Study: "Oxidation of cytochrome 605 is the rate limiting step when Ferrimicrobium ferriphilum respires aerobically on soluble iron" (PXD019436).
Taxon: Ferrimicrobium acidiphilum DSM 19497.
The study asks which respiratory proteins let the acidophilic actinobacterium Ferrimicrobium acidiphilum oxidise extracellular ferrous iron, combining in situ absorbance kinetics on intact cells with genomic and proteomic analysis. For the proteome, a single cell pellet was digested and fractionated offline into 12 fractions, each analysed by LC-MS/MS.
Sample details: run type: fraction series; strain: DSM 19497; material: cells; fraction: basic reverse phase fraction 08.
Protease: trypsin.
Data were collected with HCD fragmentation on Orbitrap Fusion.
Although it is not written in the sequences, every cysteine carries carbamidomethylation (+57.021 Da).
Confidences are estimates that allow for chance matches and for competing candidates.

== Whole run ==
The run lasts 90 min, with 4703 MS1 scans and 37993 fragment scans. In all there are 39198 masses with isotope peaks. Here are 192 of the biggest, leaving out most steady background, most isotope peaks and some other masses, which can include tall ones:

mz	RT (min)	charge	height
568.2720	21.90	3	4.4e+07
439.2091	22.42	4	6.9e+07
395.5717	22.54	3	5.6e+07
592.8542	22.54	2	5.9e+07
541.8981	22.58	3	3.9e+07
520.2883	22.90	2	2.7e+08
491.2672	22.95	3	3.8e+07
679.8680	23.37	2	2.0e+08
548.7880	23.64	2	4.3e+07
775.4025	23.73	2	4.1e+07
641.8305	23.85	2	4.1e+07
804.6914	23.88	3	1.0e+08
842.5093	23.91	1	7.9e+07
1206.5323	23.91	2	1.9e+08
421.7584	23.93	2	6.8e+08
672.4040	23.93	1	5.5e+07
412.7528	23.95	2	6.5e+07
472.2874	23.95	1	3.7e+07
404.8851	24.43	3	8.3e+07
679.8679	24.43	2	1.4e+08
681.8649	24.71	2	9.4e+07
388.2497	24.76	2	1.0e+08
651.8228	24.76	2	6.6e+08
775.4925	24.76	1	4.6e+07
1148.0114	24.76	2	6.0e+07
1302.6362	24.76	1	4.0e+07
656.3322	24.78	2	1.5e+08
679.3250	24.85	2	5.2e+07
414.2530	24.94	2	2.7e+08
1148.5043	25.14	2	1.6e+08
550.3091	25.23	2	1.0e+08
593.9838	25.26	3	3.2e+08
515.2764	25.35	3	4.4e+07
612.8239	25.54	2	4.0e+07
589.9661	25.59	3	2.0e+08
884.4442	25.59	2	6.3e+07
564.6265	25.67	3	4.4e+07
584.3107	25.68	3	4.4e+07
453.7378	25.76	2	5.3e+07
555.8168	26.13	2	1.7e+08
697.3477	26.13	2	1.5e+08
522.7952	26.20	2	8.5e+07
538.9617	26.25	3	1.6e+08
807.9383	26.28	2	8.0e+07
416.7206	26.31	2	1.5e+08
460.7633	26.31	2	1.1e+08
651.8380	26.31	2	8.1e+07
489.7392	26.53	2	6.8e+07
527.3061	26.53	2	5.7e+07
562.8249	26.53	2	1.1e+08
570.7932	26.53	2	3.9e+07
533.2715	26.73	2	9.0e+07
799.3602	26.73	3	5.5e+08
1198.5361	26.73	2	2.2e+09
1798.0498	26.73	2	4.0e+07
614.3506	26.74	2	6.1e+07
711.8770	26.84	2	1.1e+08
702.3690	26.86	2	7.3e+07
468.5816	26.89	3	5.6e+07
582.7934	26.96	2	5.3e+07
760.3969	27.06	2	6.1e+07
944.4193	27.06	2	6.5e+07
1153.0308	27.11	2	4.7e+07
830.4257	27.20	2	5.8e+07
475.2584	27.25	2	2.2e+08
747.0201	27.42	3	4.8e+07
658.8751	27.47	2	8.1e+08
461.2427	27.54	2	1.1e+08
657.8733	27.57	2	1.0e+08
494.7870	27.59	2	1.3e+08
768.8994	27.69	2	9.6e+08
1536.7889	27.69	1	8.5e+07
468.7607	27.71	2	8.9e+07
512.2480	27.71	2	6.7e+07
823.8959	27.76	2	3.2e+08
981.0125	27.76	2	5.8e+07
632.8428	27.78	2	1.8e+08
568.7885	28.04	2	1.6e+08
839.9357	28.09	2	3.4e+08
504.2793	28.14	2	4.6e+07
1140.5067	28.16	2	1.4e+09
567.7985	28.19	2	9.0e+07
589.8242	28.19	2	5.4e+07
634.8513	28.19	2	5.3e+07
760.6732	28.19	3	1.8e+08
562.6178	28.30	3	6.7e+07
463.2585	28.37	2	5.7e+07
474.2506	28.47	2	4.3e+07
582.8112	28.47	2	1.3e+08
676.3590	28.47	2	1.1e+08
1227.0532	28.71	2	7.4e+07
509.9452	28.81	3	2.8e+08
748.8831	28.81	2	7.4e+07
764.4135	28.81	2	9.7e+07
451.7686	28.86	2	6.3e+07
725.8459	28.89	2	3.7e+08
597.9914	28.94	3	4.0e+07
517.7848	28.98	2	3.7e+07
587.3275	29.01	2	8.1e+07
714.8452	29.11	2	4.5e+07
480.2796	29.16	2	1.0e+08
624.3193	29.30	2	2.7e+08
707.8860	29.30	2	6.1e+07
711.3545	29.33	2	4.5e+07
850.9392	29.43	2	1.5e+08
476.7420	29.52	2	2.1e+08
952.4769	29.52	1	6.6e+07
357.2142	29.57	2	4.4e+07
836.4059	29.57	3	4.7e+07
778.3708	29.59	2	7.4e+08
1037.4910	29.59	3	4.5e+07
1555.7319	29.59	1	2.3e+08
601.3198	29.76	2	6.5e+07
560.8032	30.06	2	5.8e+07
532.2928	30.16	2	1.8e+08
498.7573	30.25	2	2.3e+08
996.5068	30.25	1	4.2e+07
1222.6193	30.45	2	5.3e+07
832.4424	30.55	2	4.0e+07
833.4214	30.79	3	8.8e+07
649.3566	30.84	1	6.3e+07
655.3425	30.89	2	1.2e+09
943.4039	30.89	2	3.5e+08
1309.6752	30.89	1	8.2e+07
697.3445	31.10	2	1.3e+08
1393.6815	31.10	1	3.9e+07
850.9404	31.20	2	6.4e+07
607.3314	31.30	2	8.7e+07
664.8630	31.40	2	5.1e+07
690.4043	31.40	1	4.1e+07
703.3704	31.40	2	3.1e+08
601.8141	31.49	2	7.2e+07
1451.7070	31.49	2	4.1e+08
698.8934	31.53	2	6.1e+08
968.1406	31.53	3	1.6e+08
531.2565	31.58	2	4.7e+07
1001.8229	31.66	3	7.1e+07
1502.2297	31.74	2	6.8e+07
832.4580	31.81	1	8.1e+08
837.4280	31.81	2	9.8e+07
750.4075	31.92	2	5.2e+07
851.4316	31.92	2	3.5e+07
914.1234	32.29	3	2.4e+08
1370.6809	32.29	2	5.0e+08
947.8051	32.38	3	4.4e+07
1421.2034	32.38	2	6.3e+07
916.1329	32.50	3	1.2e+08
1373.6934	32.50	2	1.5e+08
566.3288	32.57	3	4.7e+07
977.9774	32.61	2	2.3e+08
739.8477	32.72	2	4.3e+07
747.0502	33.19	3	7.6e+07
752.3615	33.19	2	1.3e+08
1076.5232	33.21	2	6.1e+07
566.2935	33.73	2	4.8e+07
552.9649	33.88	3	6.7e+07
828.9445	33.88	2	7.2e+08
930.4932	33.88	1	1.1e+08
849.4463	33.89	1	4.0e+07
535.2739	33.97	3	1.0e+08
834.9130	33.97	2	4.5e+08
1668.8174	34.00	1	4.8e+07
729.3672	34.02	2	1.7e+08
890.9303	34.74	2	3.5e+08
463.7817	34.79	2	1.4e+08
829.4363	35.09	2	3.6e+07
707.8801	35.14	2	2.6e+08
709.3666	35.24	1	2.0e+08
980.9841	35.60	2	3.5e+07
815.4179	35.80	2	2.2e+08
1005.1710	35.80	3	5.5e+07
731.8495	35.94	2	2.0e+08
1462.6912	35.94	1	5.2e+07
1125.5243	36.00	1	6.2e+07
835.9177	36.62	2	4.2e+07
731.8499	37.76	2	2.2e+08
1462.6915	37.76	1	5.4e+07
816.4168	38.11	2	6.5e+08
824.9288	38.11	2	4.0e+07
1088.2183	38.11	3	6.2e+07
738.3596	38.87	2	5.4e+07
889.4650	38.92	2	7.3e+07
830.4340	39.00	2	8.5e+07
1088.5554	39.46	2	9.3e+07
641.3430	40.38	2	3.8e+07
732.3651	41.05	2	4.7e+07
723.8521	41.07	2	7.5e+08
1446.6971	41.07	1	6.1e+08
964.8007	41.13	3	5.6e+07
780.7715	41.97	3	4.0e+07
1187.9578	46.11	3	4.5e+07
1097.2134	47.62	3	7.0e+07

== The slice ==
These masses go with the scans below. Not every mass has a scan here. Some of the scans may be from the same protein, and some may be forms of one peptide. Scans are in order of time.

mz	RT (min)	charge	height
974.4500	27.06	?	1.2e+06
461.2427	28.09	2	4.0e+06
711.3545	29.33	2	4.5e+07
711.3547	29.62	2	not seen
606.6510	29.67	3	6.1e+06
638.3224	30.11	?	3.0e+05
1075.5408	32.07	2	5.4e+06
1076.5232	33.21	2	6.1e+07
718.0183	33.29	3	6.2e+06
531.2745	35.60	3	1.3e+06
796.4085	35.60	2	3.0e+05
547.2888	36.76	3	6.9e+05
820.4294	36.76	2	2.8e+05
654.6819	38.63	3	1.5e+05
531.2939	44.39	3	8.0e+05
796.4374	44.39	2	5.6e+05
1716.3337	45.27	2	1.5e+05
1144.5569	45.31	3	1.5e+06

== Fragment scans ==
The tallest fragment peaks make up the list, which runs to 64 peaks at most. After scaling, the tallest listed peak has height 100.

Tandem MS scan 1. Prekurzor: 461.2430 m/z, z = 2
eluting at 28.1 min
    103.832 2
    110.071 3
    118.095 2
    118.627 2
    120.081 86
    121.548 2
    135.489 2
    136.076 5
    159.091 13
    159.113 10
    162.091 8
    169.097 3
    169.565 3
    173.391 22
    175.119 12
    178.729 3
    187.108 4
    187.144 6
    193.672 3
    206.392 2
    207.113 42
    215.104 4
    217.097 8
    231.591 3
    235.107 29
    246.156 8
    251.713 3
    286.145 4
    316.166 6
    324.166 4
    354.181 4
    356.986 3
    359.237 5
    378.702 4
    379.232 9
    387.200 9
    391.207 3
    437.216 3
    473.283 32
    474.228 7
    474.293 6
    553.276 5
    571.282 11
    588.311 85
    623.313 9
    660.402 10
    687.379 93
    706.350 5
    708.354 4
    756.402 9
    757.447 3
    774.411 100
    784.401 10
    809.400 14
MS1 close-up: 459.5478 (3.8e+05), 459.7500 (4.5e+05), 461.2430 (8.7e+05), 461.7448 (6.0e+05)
Candidate sequences:
#1 FSVDNLAR | firm, 99%
Source protein: Periplasmic oligopeptide-binding protein (oppA, A0A0D8FXN5)
Explained peaks:
- 120.081: F immonium
- 159.113: internal SV-CO
- 169.097: internal SV-H2O
- 175.119: y1
- 187.108: internal SV
- 207.113: a2
- 215.104: internal VD
- 217.097: b2-H2O
- 235.107: b2
- 246.156: y2
- 286.145: y5-NH3^2
- 316.166: b3-H2O
- 359.237: y3
- 378.702: y7-H2O^2
- 473.283: y4
- 571.282: y5-NH3
- 588.311: y5
- 687.379: y6
- 756.402: y7-H2O
- 774.411: y7

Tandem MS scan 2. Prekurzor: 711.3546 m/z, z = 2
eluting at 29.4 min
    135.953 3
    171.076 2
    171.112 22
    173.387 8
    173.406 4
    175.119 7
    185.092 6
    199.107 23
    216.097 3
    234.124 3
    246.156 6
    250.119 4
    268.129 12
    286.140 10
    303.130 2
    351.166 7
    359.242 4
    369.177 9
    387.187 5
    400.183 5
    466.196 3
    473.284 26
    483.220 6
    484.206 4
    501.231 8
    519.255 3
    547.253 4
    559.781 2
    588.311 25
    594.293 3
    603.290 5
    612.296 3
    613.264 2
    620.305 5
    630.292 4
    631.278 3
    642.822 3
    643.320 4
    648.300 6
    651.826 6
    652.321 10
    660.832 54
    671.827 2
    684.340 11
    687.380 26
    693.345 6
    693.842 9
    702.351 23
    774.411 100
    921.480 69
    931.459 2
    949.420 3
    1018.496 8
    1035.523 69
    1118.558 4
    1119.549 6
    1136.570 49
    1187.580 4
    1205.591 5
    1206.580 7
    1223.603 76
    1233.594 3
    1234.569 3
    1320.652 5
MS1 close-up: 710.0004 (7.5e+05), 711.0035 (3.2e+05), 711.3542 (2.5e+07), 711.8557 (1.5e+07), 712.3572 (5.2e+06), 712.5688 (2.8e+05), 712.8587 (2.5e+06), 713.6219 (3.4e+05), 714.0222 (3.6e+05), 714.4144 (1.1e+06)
Relative to scan 1, the neutral mass is about 500.22 Da heavier. Recurring here: that scan's y1, y2, y3, y4, y5, y6 and y7.
Candidate sequences:
#1 TPSTNFSVDNLAR | firm, 99%
Source protein: Periplasmic oligopeptide-binding protein (oppA, A0A0D8FXN5)
Explained peaks:
- 171.112: a2
- 175.119: y1
- 185.092: internal PS
- 199.107: b2
- 216.097: internal TN
- 246.156: y2
- 268.129: b3-H2O
- 286.140: b3
- 303.130: internal STN
- 359.242: y3
- 369.177: b4-H2O
- 387.187: b4
- 400.183: internal PSTN
- 473.284: y4
- 483.220: b5-H2O
- 484.206: b5-NH3
- 501.231: b5
- 547.253: internal PSTNF
- 559.781: y10-H2O^2
- 588.311: y5
- 620.305: a6
- 630.292: b6-H2O
- 631.278: b6-NH3
- 648.300: b6
- 651.826: y12-H2O^2
- 652.321: y12-NH3^2
- 660.832: y12^2
- 687.380: y6
- 702.351: prec-H2O^2
- 774.411: y7
- 921.480: y8
- 949.420: b9
- 1018.496: y9-NH3
- 1035.523: y9
- 1118.558: y10-H2O
- 1119.549: y10-NH3
- 1136.570: y10
- 1205.591: y11-H2O
- 1206.580: y11-NH3
- 1223.603: y11
- 1320.652: y12

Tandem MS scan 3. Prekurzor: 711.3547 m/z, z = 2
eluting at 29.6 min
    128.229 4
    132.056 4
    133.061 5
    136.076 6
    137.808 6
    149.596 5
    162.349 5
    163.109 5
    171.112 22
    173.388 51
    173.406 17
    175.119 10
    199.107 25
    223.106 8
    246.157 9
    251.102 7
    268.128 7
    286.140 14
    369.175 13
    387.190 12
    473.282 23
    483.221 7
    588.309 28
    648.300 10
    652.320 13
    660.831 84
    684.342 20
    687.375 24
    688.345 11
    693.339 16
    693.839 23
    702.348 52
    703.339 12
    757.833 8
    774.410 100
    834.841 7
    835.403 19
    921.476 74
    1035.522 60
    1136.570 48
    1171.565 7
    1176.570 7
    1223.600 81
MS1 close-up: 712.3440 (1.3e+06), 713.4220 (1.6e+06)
The same precursor as scan 2 and at about the same time. Shared peaks include that scan's y5, y6, y7, y8, y9, y10, y11 and y12^2.
Candidate sequences:
#1 TPSTNFSVDNLAR | firm, 99%
Source protein: Periplasmic oligopeptide-binding protein (oppA, A0A0D8FXN5)
Explained peaks:
- 171.112: a2
- 175.119: y1
- 199.107: b2
- 246.157: y2
- 268.128: b3-H2O
- 286.140: b3
- 369.175: b4-H2O
- 387.190: b4
- 473.282: y4
- 483.221: b5-H2O
- 588.309: y5
- 648.300: b6
- 652.320: y12-NH3^2
- 660.831: y12^2
- 687.375: y6
- 702.348: prec-H2O^2
- 774.410: y7
- 921.476: y8
- 1035.522: y9
- 1136.570: y10
- 1223.600: y11

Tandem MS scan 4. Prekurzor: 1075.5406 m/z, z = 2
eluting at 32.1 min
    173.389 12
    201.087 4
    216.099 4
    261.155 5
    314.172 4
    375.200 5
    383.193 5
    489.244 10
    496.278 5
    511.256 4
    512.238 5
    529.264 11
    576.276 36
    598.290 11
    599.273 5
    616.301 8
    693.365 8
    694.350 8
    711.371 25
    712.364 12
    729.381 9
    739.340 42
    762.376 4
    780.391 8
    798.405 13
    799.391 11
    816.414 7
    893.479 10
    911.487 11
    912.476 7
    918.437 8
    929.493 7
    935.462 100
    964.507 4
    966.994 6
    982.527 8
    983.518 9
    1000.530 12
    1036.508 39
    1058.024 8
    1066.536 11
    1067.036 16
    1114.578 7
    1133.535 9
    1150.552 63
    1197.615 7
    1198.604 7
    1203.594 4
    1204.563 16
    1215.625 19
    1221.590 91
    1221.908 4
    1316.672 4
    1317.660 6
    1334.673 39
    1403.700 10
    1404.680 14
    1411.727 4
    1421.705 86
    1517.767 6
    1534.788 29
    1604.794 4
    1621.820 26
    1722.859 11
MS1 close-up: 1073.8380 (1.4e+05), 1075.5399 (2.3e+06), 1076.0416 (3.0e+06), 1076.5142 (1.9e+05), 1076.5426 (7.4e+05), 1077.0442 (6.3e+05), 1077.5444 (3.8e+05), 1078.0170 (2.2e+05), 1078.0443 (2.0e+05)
Candidate sequences:
#1 AELNTSLSLANTPVYSNNNK | firm, 99%
Source protein: Periplasmic oligopeptide-binding protein (oppA, A0A0D8FXN5)
Explained peaks:
- 201.087: b2
- 216.099: internal NT
- 261.155: y2
- 314.172: b3
- 375.200: y3
- 489.244: y4
- 511.256: b5-H2O
- 512.238: b5-NH3
- 529.264: b5
- 576.276: y5
- 598.290: b6-H2O
- 599.273: b6-NH3
- 616.301: b6
- 711.371: b7-H2O
- 729.381: b7
- 739.340: y6
- 798.405: b8-H2O
- 799.391: b8-NH3
- 816.414: b8
- 911.487: b9-H2O
- 912.476: b9-NH3
- 918.437: y8-NH3
- 929.493: b9
- 935.462: y8
- 966.994: y18-NH3^2
- 982.527: b10-H2O
- 1000.530: b10
- 1036.508: y9
- 1066.536: prec-H2O^2
- 1067.036: prec-NH3^2
- 1114.578: b11
- 1133.535: y10-NH3
- 1150.552: y10
- 1197.615: b12-H2O
- 1198.604: b12-NH3
- 1204.563: y11-NH3
- 1215.625: b12
- 1221.590: y11
- 1316.672: y12-H2O
- 1317.660: y12-NH3
- 1334.673: y12
- 1403.700: y13-H2O
- 1404.680: y13-NH3
- 1421.705: y13
- 1517.767: y14-NH3
- 1534.788: y14
- 1604.794: y15-NH3
- 1621.820: y15
- 1722.859: y16

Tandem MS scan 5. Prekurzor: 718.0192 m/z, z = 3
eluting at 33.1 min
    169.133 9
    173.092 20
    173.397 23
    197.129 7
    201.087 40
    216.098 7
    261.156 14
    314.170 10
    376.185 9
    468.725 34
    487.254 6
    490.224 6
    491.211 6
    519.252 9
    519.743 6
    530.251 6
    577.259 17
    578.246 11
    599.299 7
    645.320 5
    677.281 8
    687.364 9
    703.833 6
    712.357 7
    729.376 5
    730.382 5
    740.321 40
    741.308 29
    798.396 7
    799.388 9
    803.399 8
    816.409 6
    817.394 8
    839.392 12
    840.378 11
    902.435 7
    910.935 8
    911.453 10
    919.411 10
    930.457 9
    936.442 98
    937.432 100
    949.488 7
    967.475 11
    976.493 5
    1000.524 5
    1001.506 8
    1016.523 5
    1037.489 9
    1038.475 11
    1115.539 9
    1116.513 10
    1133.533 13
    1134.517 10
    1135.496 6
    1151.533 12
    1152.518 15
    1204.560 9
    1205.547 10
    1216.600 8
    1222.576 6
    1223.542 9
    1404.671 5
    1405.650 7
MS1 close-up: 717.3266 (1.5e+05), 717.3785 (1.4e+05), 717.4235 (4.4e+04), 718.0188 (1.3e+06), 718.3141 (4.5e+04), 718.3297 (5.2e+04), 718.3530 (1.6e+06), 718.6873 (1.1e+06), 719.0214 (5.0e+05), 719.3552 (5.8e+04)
Compared with scan 4, this peptide measures about 1.97 Da heavier. Shared peaks include that scan's b2, b3 and y2.
Candidate sequences:
#1 AELN[+0.9840]TSLSLANTPVYSNN[+0.9840]NK | tentative, 60%
#2 AELNTSLSLAN[+0.9840]TPVYSNN[+0.9840]NK | speculative, 25%
The peaks do not settle the modification site.
Source protein: Periplasmic oligopeptide-binding protein (oppA, A0A0D8FXN5)
Explained peaks (best match):
- 169.133: internal PV-CO
- 173.092: a2
- 197.129: internal PV
- 201.087: b2
- 216.098: internal NT
- 261.156: y2
- 314.170: b3
- 376.185: y3
- 468.725: y8^2
- 490.224: y4
- 519.252: y9^2
- 530.251: b5
- 577.259: y5
- 712.357: b7-H2O
- 740.321: y6
- 799.388: b8-H2O
- 803.399: y15-NH3^2
- 817.394: b8
- 839.392: y7
- 910.935: y17-H2O^2
- 919.411: y8-NH3
- 936.442: y8
- 967.475: y18-H2O^2
- 976.493: y18^2
- 1001.506: b10
- 1037.489: y9
- 1115.539: b11
- 1133.533: y10-H2O
- 1134.517: y10-NH3
- 1151.533: y10
- 1204.560: y11-H2O
- 1205.547: y11-NH3
- 1216.600: b12
- 1222.576: y11
- 1404.671: y13-H2O
- 1405.650: y13-NH3

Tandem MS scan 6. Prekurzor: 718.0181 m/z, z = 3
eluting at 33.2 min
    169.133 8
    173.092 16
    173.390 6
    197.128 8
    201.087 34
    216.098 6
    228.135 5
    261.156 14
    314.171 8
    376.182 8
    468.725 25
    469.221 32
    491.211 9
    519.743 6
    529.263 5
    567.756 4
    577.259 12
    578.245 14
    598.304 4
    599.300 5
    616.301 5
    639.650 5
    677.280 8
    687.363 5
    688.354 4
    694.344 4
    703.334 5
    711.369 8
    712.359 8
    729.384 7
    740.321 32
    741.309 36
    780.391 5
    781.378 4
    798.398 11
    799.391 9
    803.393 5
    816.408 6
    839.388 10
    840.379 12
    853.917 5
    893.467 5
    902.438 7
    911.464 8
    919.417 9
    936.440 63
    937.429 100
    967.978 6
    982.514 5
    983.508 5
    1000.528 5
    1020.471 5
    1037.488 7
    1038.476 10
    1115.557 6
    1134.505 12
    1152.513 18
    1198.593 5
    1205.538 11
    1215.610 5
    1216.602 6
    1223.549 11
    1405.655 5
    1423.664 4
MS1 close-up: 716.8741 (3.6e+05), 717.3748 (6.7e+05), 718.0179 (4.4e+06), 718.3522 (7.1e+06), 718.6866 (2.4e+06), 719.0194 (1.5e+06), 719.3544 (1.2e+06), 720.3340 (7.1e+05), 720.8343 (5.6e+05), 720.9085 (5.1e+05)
Against scan 4, the neutral mass is about 1.97 Da heavier. Recurring here: that scan's b3, b5, b6, b7, b8, b10, b12 and y2. Shifted by that mass: that scan's y4 to 491.211, y5 to 578.245, y6 to 741.309, y8 to 937.429, y9 to 1038.476.
Candidate sequences:
#1 AELNTSLSLANTPVYSN[+0.9840]N[+0.9840]NK | good, 85%
#2 AELNTSLSLAN[+0.9840]TPVYSNN[+0.9840]NK | speculative, 10%
The peaks do not settle the modification site.
Source protein: Periplasmic oligopeptide-binding protein (oppA, A0A0D8FXN5)
Explained peaks (best match):
- 169.133: internal PV-CO
- 173.092: a2
- 197.128: internal PV
- 201.087: b2
- 216.098: internal NT
- 228.135: internal LN
- 261.156: y2
- 314.171: b3
- 376.182: y3
- 469.221: y8^2
- 491.211: y4
- 519.743: y9^2
- 529.263: b5
- 567.756: y10-H2O^2
- 578.245: y5
- 616.301: b6
- 677.280: internal PVYSN[+0.9840]N[+0.9840]
- 694.344: y19^3
- 703.334: y13-H2O^2
- 711.369: b7-H2O
- 712.359: b7-NH3
- 729.384: b7
- 741.309: y6
- 798.398: b8-H2O
- 799.391: b8-NH3
- 803.393: y15-H2O^2
- 816.408: b8
- 840.379: y7
- 853.917: y16-H2O^2
- 919.417: y8-H2O
- 937.429: y8
- 967.978: y18-NH3^2
- 982.514: b10-H2O
- 983.508: b10-NH3
- 1000.528: b10
- 1020.471: y9-H2O
- 1038.476: y9
- 1134.505: y10-H2O
- 1152.513: y10
- 1198.593: b12-NH3
- 1205.538: y11-H2O
- 1215.610: b12
- 1223.549: y11
- 1405.655: y13-H2O
- 1423.664: y13

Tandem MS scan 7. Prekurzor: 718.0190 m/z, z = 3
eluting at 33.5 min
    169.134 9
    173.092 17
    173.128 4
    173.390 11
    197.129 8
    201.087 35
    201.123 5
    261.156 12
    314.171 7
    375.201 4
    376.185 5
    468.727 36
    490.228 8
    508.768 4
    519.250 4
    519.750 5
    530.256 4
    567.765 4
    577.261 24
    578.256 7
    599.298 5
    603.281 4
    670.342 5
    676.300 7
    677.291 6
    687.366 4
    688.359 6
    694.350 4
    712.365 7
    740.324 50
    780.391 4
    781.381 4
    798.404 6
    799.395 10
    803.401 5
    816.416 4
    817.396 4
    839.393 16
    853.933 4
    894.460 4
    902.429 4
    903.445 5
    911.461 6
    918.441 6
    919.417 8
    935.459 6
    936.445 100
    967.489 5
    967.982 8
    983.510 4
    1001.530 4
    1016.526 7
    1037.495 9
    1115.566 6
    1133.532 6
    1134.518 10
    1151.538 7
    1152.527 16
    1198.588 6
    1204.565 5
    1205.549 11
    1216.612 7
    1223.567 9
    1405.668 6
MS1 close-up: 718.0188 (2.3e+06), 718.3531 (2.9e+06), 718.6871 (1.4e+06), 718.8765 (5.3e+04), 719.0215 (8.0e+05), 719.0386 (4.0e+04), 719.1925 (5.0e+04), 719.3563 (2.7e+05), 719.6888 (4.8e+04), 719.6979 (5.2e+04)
Candidate sequences:
#1 AELN[+0.9840]TSLSLANTPVYSN[+0.9840]NNK | tentative, 40%
#2 AELN[+0.9840]TSLSLANTPVYSNN[+0.9840]NK | speculative, 35%
#3 AELNTSLSLAN[+0.9840]TPVYSN[+0.9840]NNK | speculative, 10%
#4 AELNTSLSLAN[+0.9840]TPVYSNN[+0.9840]NK | speculative, 10%
The peaks do not settle the modification site.
Source protein: Periplasmic oligopeptide-binding protein (oppA, A0A0D8FXN5)
Explained peaks (best match):
- 169.134: internal PV-CO
- 173.092: a2
- 173.128: internal SL-CO
- 197.129: internal PV
- 201.087: b2
- 201.123: internal SL
- 261.156: y2
- 314.171: b3
- 375.201: y3
- 468.727: y8^2
- 490.228: y4
- 519.250: y9^2
- 519.750: y9^2 iso1
- 567.765: y10-NH3^2
- 577.261: y5
- 603.281: y11-NH3^2
- 676.300: internal PVYSN[+0.9840]N
- 740.324: y6
- 799.395: b8-H2O
- 803.401: y15-NH3^2
- 817.396: b8
- 839.393: y7
- 918.441: y8-H2O
- 919.417: y8-NH3
- 936.445: y8
- 967.489: y18-H2O^2
- 967.982: y18-NH3^2
- 983.510: b10-H2O
- 1001.530: b10
- 1037.495: y9
- 1115.566: b11
- 1133.532: y10-H2O
- 1134.518: y10-NH3
- 1151.538: y10
- 1198.588: b12-H2O
- 1204.565: y11-H2O
- 1205.549: y11-NH3
- 1216.612: b12
- 1405.668: y13-NH3

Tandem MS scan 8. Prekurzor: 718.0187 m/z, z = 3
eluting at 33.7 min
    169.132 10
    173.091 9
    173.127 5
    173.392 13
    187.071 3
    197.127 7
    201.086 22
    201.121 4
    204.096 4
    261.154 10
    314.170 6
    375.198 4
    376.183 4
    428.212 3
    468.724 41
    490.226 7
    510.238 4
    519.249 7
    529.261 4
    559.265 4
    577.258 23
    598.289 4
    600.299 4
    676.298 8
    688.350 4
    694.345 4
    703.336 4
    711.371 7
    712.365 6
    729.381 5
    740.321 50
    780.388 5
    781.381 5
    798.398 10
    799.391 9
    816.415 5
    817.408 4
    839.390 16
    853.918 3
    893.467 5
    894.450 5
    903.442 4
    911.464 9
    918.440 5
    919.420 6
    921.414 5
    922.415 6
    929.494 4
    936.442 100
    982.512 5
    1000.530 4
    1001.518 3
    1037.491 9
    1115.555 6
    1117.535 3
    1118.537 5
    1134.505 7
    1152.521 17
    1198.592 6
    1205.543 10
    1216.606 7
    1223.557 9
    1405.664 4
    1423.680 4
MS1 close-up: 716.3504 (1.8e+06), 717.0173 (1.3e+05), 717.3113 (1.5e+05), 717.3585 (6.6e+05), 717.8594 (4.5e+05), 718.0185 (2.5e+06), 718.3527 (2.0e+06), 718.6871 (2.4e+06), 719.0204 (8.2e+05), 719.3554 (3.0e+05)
The same precursor as scan 6 and at about the same time. A modification may sit on another residue here, which would move the fragments between the two sites. Shared peaks include scan 6's b5, b7, b8, b10, y2, y10, y11 and y13.
Candidate sequences:
#1 AELNTSLSLAN[+0.9840]TPVYSN[+0.9840]NNK | tentative, 55%
#2 AELNTSLSLAN[+0.9840]TPVYSNN[+0.9840]NK | tentative, 40%
#3 AELNTSLSLAN[+0.9840]TPVYSNNN[+0.9840]K | speculative, 5%
The peaks do not settle the modification site.
Source protein: Periplasmic oligopeptide-binding protein (oppA, A0A0D8FXN5)
Explained peaks (best match):
- 169.132: internal PV-CO
- 173.091: a2
- 173.127: internal SL-CO
- 187.071: internal AN[+0.9840]
- 197.127: internal PV
- 201.086: b2
- 201.121: internal SL
- 261.154: y2
- 314.170: b3
- 375.198: y3
- 428.212: b4
- 468.724: y8^2
- 490.226: y4
- 510.238: y9-H2O^2
- 519.249: y9^2
- 529.261: b5
- 577.258: y5
- 676.298: internal PVYSN[+0.9840]N
- 703.336: y13-H2O^2
- 711.371: b7-H2O
- 729.381: b7
- 740.321: y6
- 798.398: b8-H2O
- 799.391: b8-NH3
- 816.415: b8
- 839.390: y7
- 853.918: y16-H2O^2
- 918.440: y8-H2O
- 919.420: y8-NH3
- 929.494: b9
- 936.442: y8
- 982.512: b10-H2O
- 1000.530: b10
- 1037.491: y9
- 1115.555: b11
- 1134.505: y10-H2O
- 1152.521: y10
- 1198.592: b12-H2O
- 1205.543: y11-H2O
- 1216.606: b12
- 1223.557: y11
- 1405.664: y13-H2O
- 1423.680: y13

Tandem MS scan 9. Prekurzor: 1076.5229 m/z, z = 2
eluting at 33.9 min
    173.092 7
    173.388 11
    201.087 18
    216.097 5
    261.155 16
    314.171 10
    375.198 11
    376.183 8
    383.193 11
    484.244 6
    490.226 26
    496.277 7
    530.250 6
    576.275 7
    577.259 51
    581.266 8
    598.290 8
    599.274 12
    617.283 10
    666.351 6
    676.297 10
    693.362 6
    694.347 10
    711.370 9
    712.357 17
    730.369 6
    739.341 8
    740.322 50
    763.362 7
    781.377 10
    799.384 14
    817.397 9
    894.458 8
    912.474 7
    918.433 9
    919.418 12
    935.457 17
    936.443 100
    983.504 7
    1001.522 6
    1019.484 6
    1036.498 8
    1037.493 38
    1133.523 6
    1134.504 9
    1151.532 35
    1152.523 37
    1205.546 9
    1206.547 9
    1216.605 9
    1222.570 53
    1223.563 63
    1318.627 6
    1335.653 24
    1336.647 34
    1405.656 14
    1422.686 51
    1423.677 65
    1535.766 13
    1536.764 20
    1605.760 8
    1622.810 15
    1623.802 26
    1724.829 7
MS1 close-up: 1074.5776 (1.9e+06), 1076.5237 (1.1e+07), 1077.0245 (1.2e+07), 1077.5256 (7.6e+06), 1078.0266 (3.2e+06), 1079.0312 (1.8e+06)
The same neutral mass as scan 6, in a different charge state. A modification may sit on another residue here, which would move the fragments between the two sites. Recurring here: that scan's b2, b3, y2 and y3.
Candidate sequences:
#1 AELN[+0.9840]TSLSLANTPVYSNN[+0.9840]NK | tentative, 60%
#2 AELN[+0.9840]TSLSLANTPVYSN[+0.9840]NNK | speculative, 30%
The peaks do not settle the modification site.
Source protein: Periplasmic oligopeptide-binding protein (oppA, A0A0D8FXN5)
Explained peaks (best match):
- 173.092: a2
- 201.087: b2
- 216.097: internal NT
- 261.155: y2
- 314.171: b3
- 376.183: y3
- 490.226: y4
- 530.250: b5
- 576.275: y10^2
- 577.259: y5
- 599.274: b6-H2O
- 617.283: b6
- 676.297: internal PVYSNN[+0.9840]
- 712.357: b7-H2O
- 730.369: b7
- 740.322: y6
- 799.384: b8-H2O
- 817.397: b8
- 912.474: b9-H2O
- 918.433: y8-H2O
- 919.418: y8-NH3
- 936.443: y8
- 983.504: b10-H2O
- 1001.522: b10
- 1019.484: y9-H2O
- 1037.493: y9
- 1133.523: y10-H2O
- 1134.504: y10-NH3
- 1151.532: y10
- 1205.546: y11-NH3
- 1206.547: y11-NH3 iso1
- 1216.605: b12
- 1222.570: y11
- 1223.563: y11 iso1
- 1318.627: y12-NH3
- 1335.653: y12
- 1336.647: y12 iso1
- 1405.656: y13-NH3
- 1422.686: y13
- 1535.766: y14
- 1536.764: y14 iso1
- 1605.760: y15-NH3
- 1622.810: y15
- 1623.802: y15 iso1

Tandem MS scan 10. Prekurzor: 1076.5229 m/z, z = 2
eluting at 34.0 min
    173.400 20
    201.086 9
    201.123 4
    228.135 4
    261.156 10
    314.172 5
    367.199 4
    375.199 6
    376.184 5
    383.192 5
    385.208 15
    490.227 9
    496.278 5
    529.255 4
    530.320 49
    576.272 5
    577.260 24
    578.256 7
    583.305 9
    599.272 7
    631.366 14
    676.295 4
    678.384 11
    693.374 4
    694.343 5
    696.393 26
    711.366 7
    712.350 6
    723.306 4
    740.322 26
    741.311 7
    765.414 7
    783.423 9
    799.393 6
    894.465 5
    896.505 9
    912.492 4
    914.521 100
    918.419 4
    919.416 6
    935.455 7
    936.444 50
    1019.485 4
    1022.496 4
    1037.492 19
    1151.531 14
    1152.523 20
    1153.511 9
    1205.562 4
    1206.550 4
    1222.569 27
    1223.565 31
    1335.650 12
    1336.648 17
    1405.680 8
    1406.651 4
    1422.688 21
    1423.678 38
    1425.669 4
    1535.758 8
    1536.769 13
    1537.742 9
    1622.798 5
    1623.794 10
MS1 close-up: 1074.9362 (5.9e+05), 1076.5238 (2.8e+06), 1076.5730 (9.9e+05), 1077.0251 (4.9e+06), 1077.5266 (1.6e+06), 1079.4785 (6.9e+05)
Candidate sequences:
#1 AELN[+0.9840]TSLSLANTPVYSN[+0.9840]NNK | speculative, 30%
#2 AELNTSLSLAN[+0.9840]TPVYSN[+0.9840]NNK | speculative, 25%
#3 AELN[+0.9840]TSLSLANTPVYSNN[+0.9840]NK | speculative, 20%
#4 AELNTSLSLAN[+0.9840]TPVYSNN[+0.9840]NK | speculative, 15%
The peaks do not settle the modification site.
Source protein: Periplasmic oligopeptide-binding protein (oppA, A0A0D8FXN5)
Explained peaks (best match):
- 201.086: b2
- 261.156: y2
- 314.172: b3
- 375.199: y3
- 490.227: y4
- 576.272: y10^2
- 577.260: y5
- 599.272: b6-H2O
- 676.295: internal PVYSN[+0.9840]N
- 712.350: b7-H2O
- 740.322: y6
- 799.393: b8-H2O
- 919.416: y8-NH3
- 936.444: y8
- 1019.485: y9-H2O
- 1037.492: y9
- 1151.531: y10
- 1222.569: y11
- 1223.565: y11 iso1
- 1335.650: y12
- 1336.648: y12 iso1
- 1422.688: y13
- 1535.758: y14
- 1536.769: y14 iso1
- 1622.798: y15
- 1623.794: y15 iso1

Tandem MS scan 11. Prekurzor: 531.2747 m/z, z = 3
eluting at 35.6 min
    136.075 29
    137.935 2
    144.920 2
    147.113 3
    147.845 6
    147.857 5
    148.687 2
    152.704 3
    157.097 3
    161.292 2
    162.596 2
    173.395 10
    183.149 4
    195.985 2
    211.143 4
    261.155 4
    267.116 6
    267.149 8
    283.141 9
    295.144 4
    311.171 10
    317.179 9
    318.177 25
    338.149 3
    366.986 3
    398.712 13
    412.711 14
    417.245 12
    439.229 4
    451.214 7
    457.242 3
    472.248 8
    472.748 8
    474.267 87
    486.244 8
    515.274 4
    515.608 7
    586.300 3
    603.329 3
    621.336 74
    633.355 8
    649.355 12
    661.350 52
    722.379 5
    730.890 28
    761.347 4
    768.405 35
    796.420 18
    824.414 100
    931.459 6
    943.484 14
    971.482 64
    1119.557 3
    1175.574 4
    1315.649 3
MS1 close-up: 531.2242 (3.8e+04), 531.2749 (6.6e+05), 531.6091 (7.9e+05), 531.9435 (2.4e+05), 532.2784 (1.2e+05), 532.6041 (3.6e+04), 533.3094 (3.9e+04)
Candidate sequences:
#1 MYRPLYFFGVGNK | firm, 99%
Source protein: Periplasmic oligopeptide-binding protein (oppA, A0A0D8FXN5)
Explained peaks:
- 136.075: Y immonium
- 147.113: y1
- 157.097: internal GV
- 183.149: internal PL-CO
- 211.143: internal PL
- 261.155: y2
- 267.116: a2
- 267.149: internal FF-CO
- 295.144: internal FF
- 311.171: y6^2
- 318.177: y3
- 412.711: b6^2
- 417.245: y4
- 451.214: b3
- 457.242: y5-NH3
- 474.267: y5
- 486.244: b7^2
- 621.336: y6
- 633.355: a5
- 649.355: y11^2
- 661.350: b5
- 722.379: y12-NH3^2
- 730.890: y12^2
- 768.405: y7
- 796.420: a6
- 824.414: b6
- 931.459: y8
- 943.484: a7
- 971.482: b7
- 1175.574: b9

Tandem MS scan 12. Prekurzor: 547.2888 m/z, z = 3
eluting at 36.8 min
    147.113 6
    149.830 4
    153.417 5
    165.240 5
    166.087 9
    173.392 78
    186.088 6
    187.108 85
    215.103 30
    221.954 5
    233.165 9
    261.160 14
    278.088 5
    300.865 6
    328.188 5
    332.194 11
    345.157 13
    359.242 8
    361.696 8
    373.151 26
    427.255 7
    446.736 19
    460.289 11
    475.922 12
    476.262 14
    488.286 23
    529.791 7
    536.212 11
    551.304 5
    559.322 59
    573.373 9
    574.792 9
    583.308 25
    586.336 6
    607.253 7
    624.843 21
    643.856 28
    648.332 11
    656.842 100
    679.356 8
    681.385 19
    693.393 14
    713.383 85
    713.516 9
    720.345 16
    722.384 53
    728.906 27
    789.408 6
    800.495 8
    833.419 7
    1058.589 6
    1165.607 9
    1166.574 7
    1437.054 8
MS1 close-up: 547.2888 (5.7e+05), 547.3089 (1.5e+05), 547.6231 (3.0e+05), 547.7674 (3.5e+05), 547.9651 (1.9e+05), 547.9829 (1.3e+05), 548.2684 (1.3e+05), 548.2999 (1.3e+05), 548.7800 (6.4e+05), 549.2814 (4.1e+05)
Candidate sequences:
#1 DVIFW[+31.9898]M[+15.9949]NLLKANK | good, 90%
Source protein: Periplasmic oligopeptide-binding protein (oppA, A0A0D8FXN5)
Explained peaks:
- 147.113: y1
- 186.088: internal AN
- 187.108: a2
- 215.103: b2
- 261.160: y2
- 328.188: b3
- 332.194: y3
- 460.289: y4
- 475.922: y11^3
- 551.304: y9-CH4SO^2
- 573.373: y5
- 574.792: y9-NH3^2
- 583.308: y9^2
- 624.843: y10-CH4SO^2
- 648.332: y10-NH3^2
- 656.842: y10^2
- 681.385: y11-CH4SO^2
- 713.383: y11^2
- 800.495: y7
- 1165.607: y9

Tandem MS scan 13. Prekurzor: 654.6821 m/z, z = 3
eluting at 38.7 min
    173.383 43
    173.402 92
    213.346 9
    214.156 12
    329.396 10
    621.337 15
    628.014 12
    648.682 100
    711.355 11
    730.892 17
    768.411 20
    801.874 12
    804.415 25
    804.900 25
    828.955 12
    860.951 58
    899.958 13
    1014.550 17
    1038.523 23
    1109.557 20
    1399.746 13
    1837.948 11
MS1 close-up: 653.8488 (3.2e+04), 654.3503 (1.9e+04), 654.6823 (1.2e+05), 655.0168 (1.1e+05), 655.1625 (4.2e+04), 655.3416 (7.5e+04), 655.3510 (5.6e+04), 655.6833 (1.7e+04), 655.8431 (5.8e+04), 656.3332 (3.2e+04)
Against scan 11, this peptide measures about 370.22 Da heavier. Recurring here: that scan's y6, y7 and y12^2.
Candidate sequences:
#1 QILM[+15.9949]YRPLYFFGVGNK | good, 90%
Source protein: Periplasmic oligopeptide-binding protein (oppA, A0A0D8FXN5)
Explained peaks:
- 214.156: a2
- 621.337: y6
- 648.682: prec-H2O^3
- 730.892: y12^2
- 768.411: y7
- 804.415: y13^2
- 828.955: y14-CH4SO^2
- 860.951: y14^2
- 899.958: b15-NH3^2
- 1014.550: b8-NH3

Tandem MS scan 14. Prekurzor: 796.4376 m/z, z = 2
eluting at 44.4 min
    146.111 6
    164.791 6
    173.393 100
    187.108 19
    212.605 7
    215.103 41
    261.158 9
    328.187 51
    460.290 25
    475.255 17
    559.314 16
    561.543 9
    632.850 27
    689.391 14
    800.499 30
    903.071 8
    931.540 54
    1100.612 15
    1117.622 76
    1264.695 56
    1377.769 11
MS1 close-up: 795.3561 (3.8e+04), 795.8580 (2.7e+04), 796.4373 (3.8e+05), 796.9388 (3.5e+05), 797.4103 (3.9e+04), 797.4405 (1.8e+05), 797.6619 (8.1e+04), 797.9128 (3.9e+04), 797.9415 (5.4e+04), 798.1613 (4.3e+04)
Relative to scan 12, this peptide measures about 47.98 Da lighter. The peaks in common include scan 12's b2, b3, y2, y4 and y7. Moved by the same mass, divided by the ion's charge: scan 12's y9 to 1117.622, y9^2 to 559.314, y10^2 to 632.850, y11^2 to 689.391.
Candidate sequences:
#1 DVIFWMNLLKANK | firm, 99%
Source protein: Periplasmic oligopeptide-binding protein (oppA, A0A0D8FXN5)
Explained peaks:
- 187.108: a2
- 215.103: b2
- 261.158: y2
- 328.187: b3
- 460.290: y4
- 475.255: b4
- 559.314: y9^2
- 632.850: y10^2
- 689.391: y11^2
- 800.499: y7
- 931.540: y8
- 1117.622: y9
- 1264.695: y10
- 1377.769: y11

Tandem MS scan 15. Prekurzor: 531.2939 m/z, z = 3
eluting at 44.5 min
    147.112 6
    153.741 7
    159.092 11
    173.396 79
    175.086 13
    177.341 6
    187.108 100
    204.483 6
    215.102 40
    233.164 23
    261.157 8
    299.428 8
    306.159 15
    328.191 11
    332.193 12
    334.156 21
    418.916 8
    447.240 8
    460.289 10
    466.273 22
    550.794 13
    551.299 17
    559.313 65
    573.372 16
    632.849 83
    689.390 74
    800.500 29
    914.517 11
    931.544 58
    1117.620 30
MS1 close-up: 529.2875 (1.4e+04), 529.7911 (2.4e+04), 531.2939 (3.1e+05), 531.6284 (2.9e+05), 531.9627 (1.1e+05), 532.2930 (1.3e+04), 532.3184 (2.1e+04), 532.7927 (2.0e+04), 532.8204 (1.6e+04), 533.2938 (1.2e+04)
The same neutral mass as scan 14, in a different charge state and at about the same time. Recurring here: scan 14's y2, y4, y7, y8, y9, y9^2, y10^2 and y11^2.
Candidate sequences:
#1 DVIFWMNLLKANK | firm, 99%
Source protein: Periplasmic oligopeptide-binding protein (oppA, A0A0D8FXN5)
Explained peaks:
- 147.112: y1
- 159.092: W immonium
- 187.108: a2
- 215.102: b2
- 261.157: y2
- 306.159: internal FW-CO
- 328.191: b3
- 332.193: y3
- 334.156: internal FW
- 447.240: internal IFW
- 460.289: y4
- 466.273: y8^2
- 550.794: y9-NH3^2
- 551.299: y9-NH3^2 iso1
- 559.313: y9^2
- 573.372: y5
- 632.849: y10^2
- 689.390: y11^2
- 800.500: y7
- 914.517: y8-NH3
- 931.544: y8
- 1117.620: y9

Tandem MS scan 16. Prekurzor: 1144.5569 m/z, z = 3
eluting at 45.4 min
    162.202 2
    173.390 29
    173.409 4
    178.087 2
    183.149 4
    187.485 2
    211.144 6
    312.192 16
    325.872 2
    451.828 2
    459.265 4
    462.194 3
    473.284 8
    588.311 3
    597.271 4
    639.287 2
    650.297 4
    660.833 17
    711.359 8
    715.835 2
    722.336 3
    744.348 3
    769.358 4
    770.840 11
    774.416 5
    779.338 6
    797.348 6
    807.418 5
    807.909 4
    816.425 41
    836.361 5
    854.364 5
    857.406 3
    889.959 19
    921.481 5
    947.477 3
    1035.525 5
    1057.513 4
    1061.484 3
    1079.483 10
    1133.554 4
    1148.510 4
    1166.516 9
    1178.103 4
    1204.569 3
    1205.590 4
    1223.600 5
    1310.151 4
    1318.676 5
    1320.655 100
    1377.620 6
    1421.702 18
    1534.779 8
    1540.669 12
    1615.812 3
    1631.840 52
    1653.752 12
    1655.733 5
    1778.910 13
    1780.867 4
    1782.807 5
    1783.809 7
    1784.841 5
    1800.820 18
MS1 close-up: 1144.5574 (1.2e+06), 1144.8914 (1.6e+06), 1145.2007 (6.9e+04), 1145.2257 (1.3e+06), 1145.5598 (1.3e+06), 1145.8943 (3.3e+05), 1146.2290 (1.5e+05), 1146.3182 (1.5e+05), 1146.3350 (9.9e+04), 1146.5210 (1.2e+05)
Compared with scan 3, the neutral mass is about 2009.95 Da heavier. Recurring here: scan 3's y4, y5, y7, y8, y9, y11 and y12^2.
Candidate sequences:
#1 GGTAYFAEGPGASPNYIFPLTPSTNFSVDNLAR | firm, 99%
Source protein: Periplasmic oligopeptide-binding protein (oppA, A0A0D8FXN5)
Explained peaks:
- 183.149: internal PL-CO
- 211.144: internal PL
- 312.192: internal PLT
- 459.265: internal FPLT
- 473.284: y4
- 588.311: y5
- 597.271: b6
- 650.297: b7-H2O
- 660.833: y12^2
- 711.359: y13^2
- 769.358: a8
- 774.416: y7
- 779.338: b8-H2O
- 797.348: b8
- 807.418: y15-H2O^2
- 807.909: y15-NH3^2
- 816.425: y15^2
- 836.361: b9-H2O
- 854.364: b9
- 889.959: y16^2
- 921.481: y8
- 1035.525: y9
- 1079.483: b12
- 1148.510: b13-H2O
- 1166.516: b13
- 1205.590: y11-H2O
- 1223.600: y11
- 1320.655: y12
- 1377.620: b15
- 1421.702: y13
- 1534.779: y14
- 1540.669: b16
- 1631.840: y15
- 1653.752: b17
- 1778.910: y16
- 1782.807: b18-H2O
- 1783.809: b18-NH3
- 1800.820: b18

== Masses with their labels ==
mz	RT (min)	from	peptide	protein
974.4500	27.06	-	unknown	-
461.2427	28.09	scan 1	FSVDNLAR	oppA
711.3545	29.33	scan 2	TPSTNFSVDNLAR	oppA
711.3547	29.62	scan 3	TPSTNFSVDNLAR	oppA
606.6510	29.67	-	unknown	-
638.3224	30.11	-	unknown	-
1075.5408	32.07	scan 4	AELNTSLSLANTPVYSNNNK	oppA
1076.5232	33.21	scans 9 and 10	AELN[+0.9840]TSLSLANTPVYSNN[+0.9840]NK (site uncertain)	oppA
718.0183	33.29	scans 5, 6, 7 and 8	AELNTSLSLANTPVYSN[+0.9840]N[+0.9840]NK (site uncertain)	oppA
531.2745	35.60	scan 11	MYRPLYFFGVGNK	oppA
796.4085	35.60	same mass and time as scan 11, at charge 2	MYRPLYFFGVGNK	oppA
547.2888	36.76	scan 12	DVIFW[+31.9898]M[+15.9949]NLLKANK	oppA
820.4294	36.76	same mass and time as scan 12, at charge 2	DVIFW[+31.9898]M[+15.9949]NLLKANK	oppA
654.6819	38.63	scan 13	QILM[+15.9949]YRPLYFFGVGNK	oppA
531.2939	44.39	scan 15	DVIFWMNLLKANK	oppA
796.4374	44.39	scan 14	DVIFWMNLLKANK	oppA
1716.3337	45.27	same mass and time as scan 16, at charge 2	GGTAYFAEGPGASPNYIFPLTPSTNFSVDNLAR	oppA
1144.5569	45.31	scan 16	GGTAYFAEGPGASPNYIFPLTPSTNFSVDNLAR	oppA

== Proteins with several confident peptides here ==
- Scans 1, 2, 3, 4, 5, 6, 7, 8, 9, 10, 11, 12, 13, 14, 15 and 16: 7 peptides of Periplasmic oligopeptide-binding protein (oppA, A0A0D8FXN5). These scans cover residues 56-88, 90-125 and 146-158 of its 626 residues.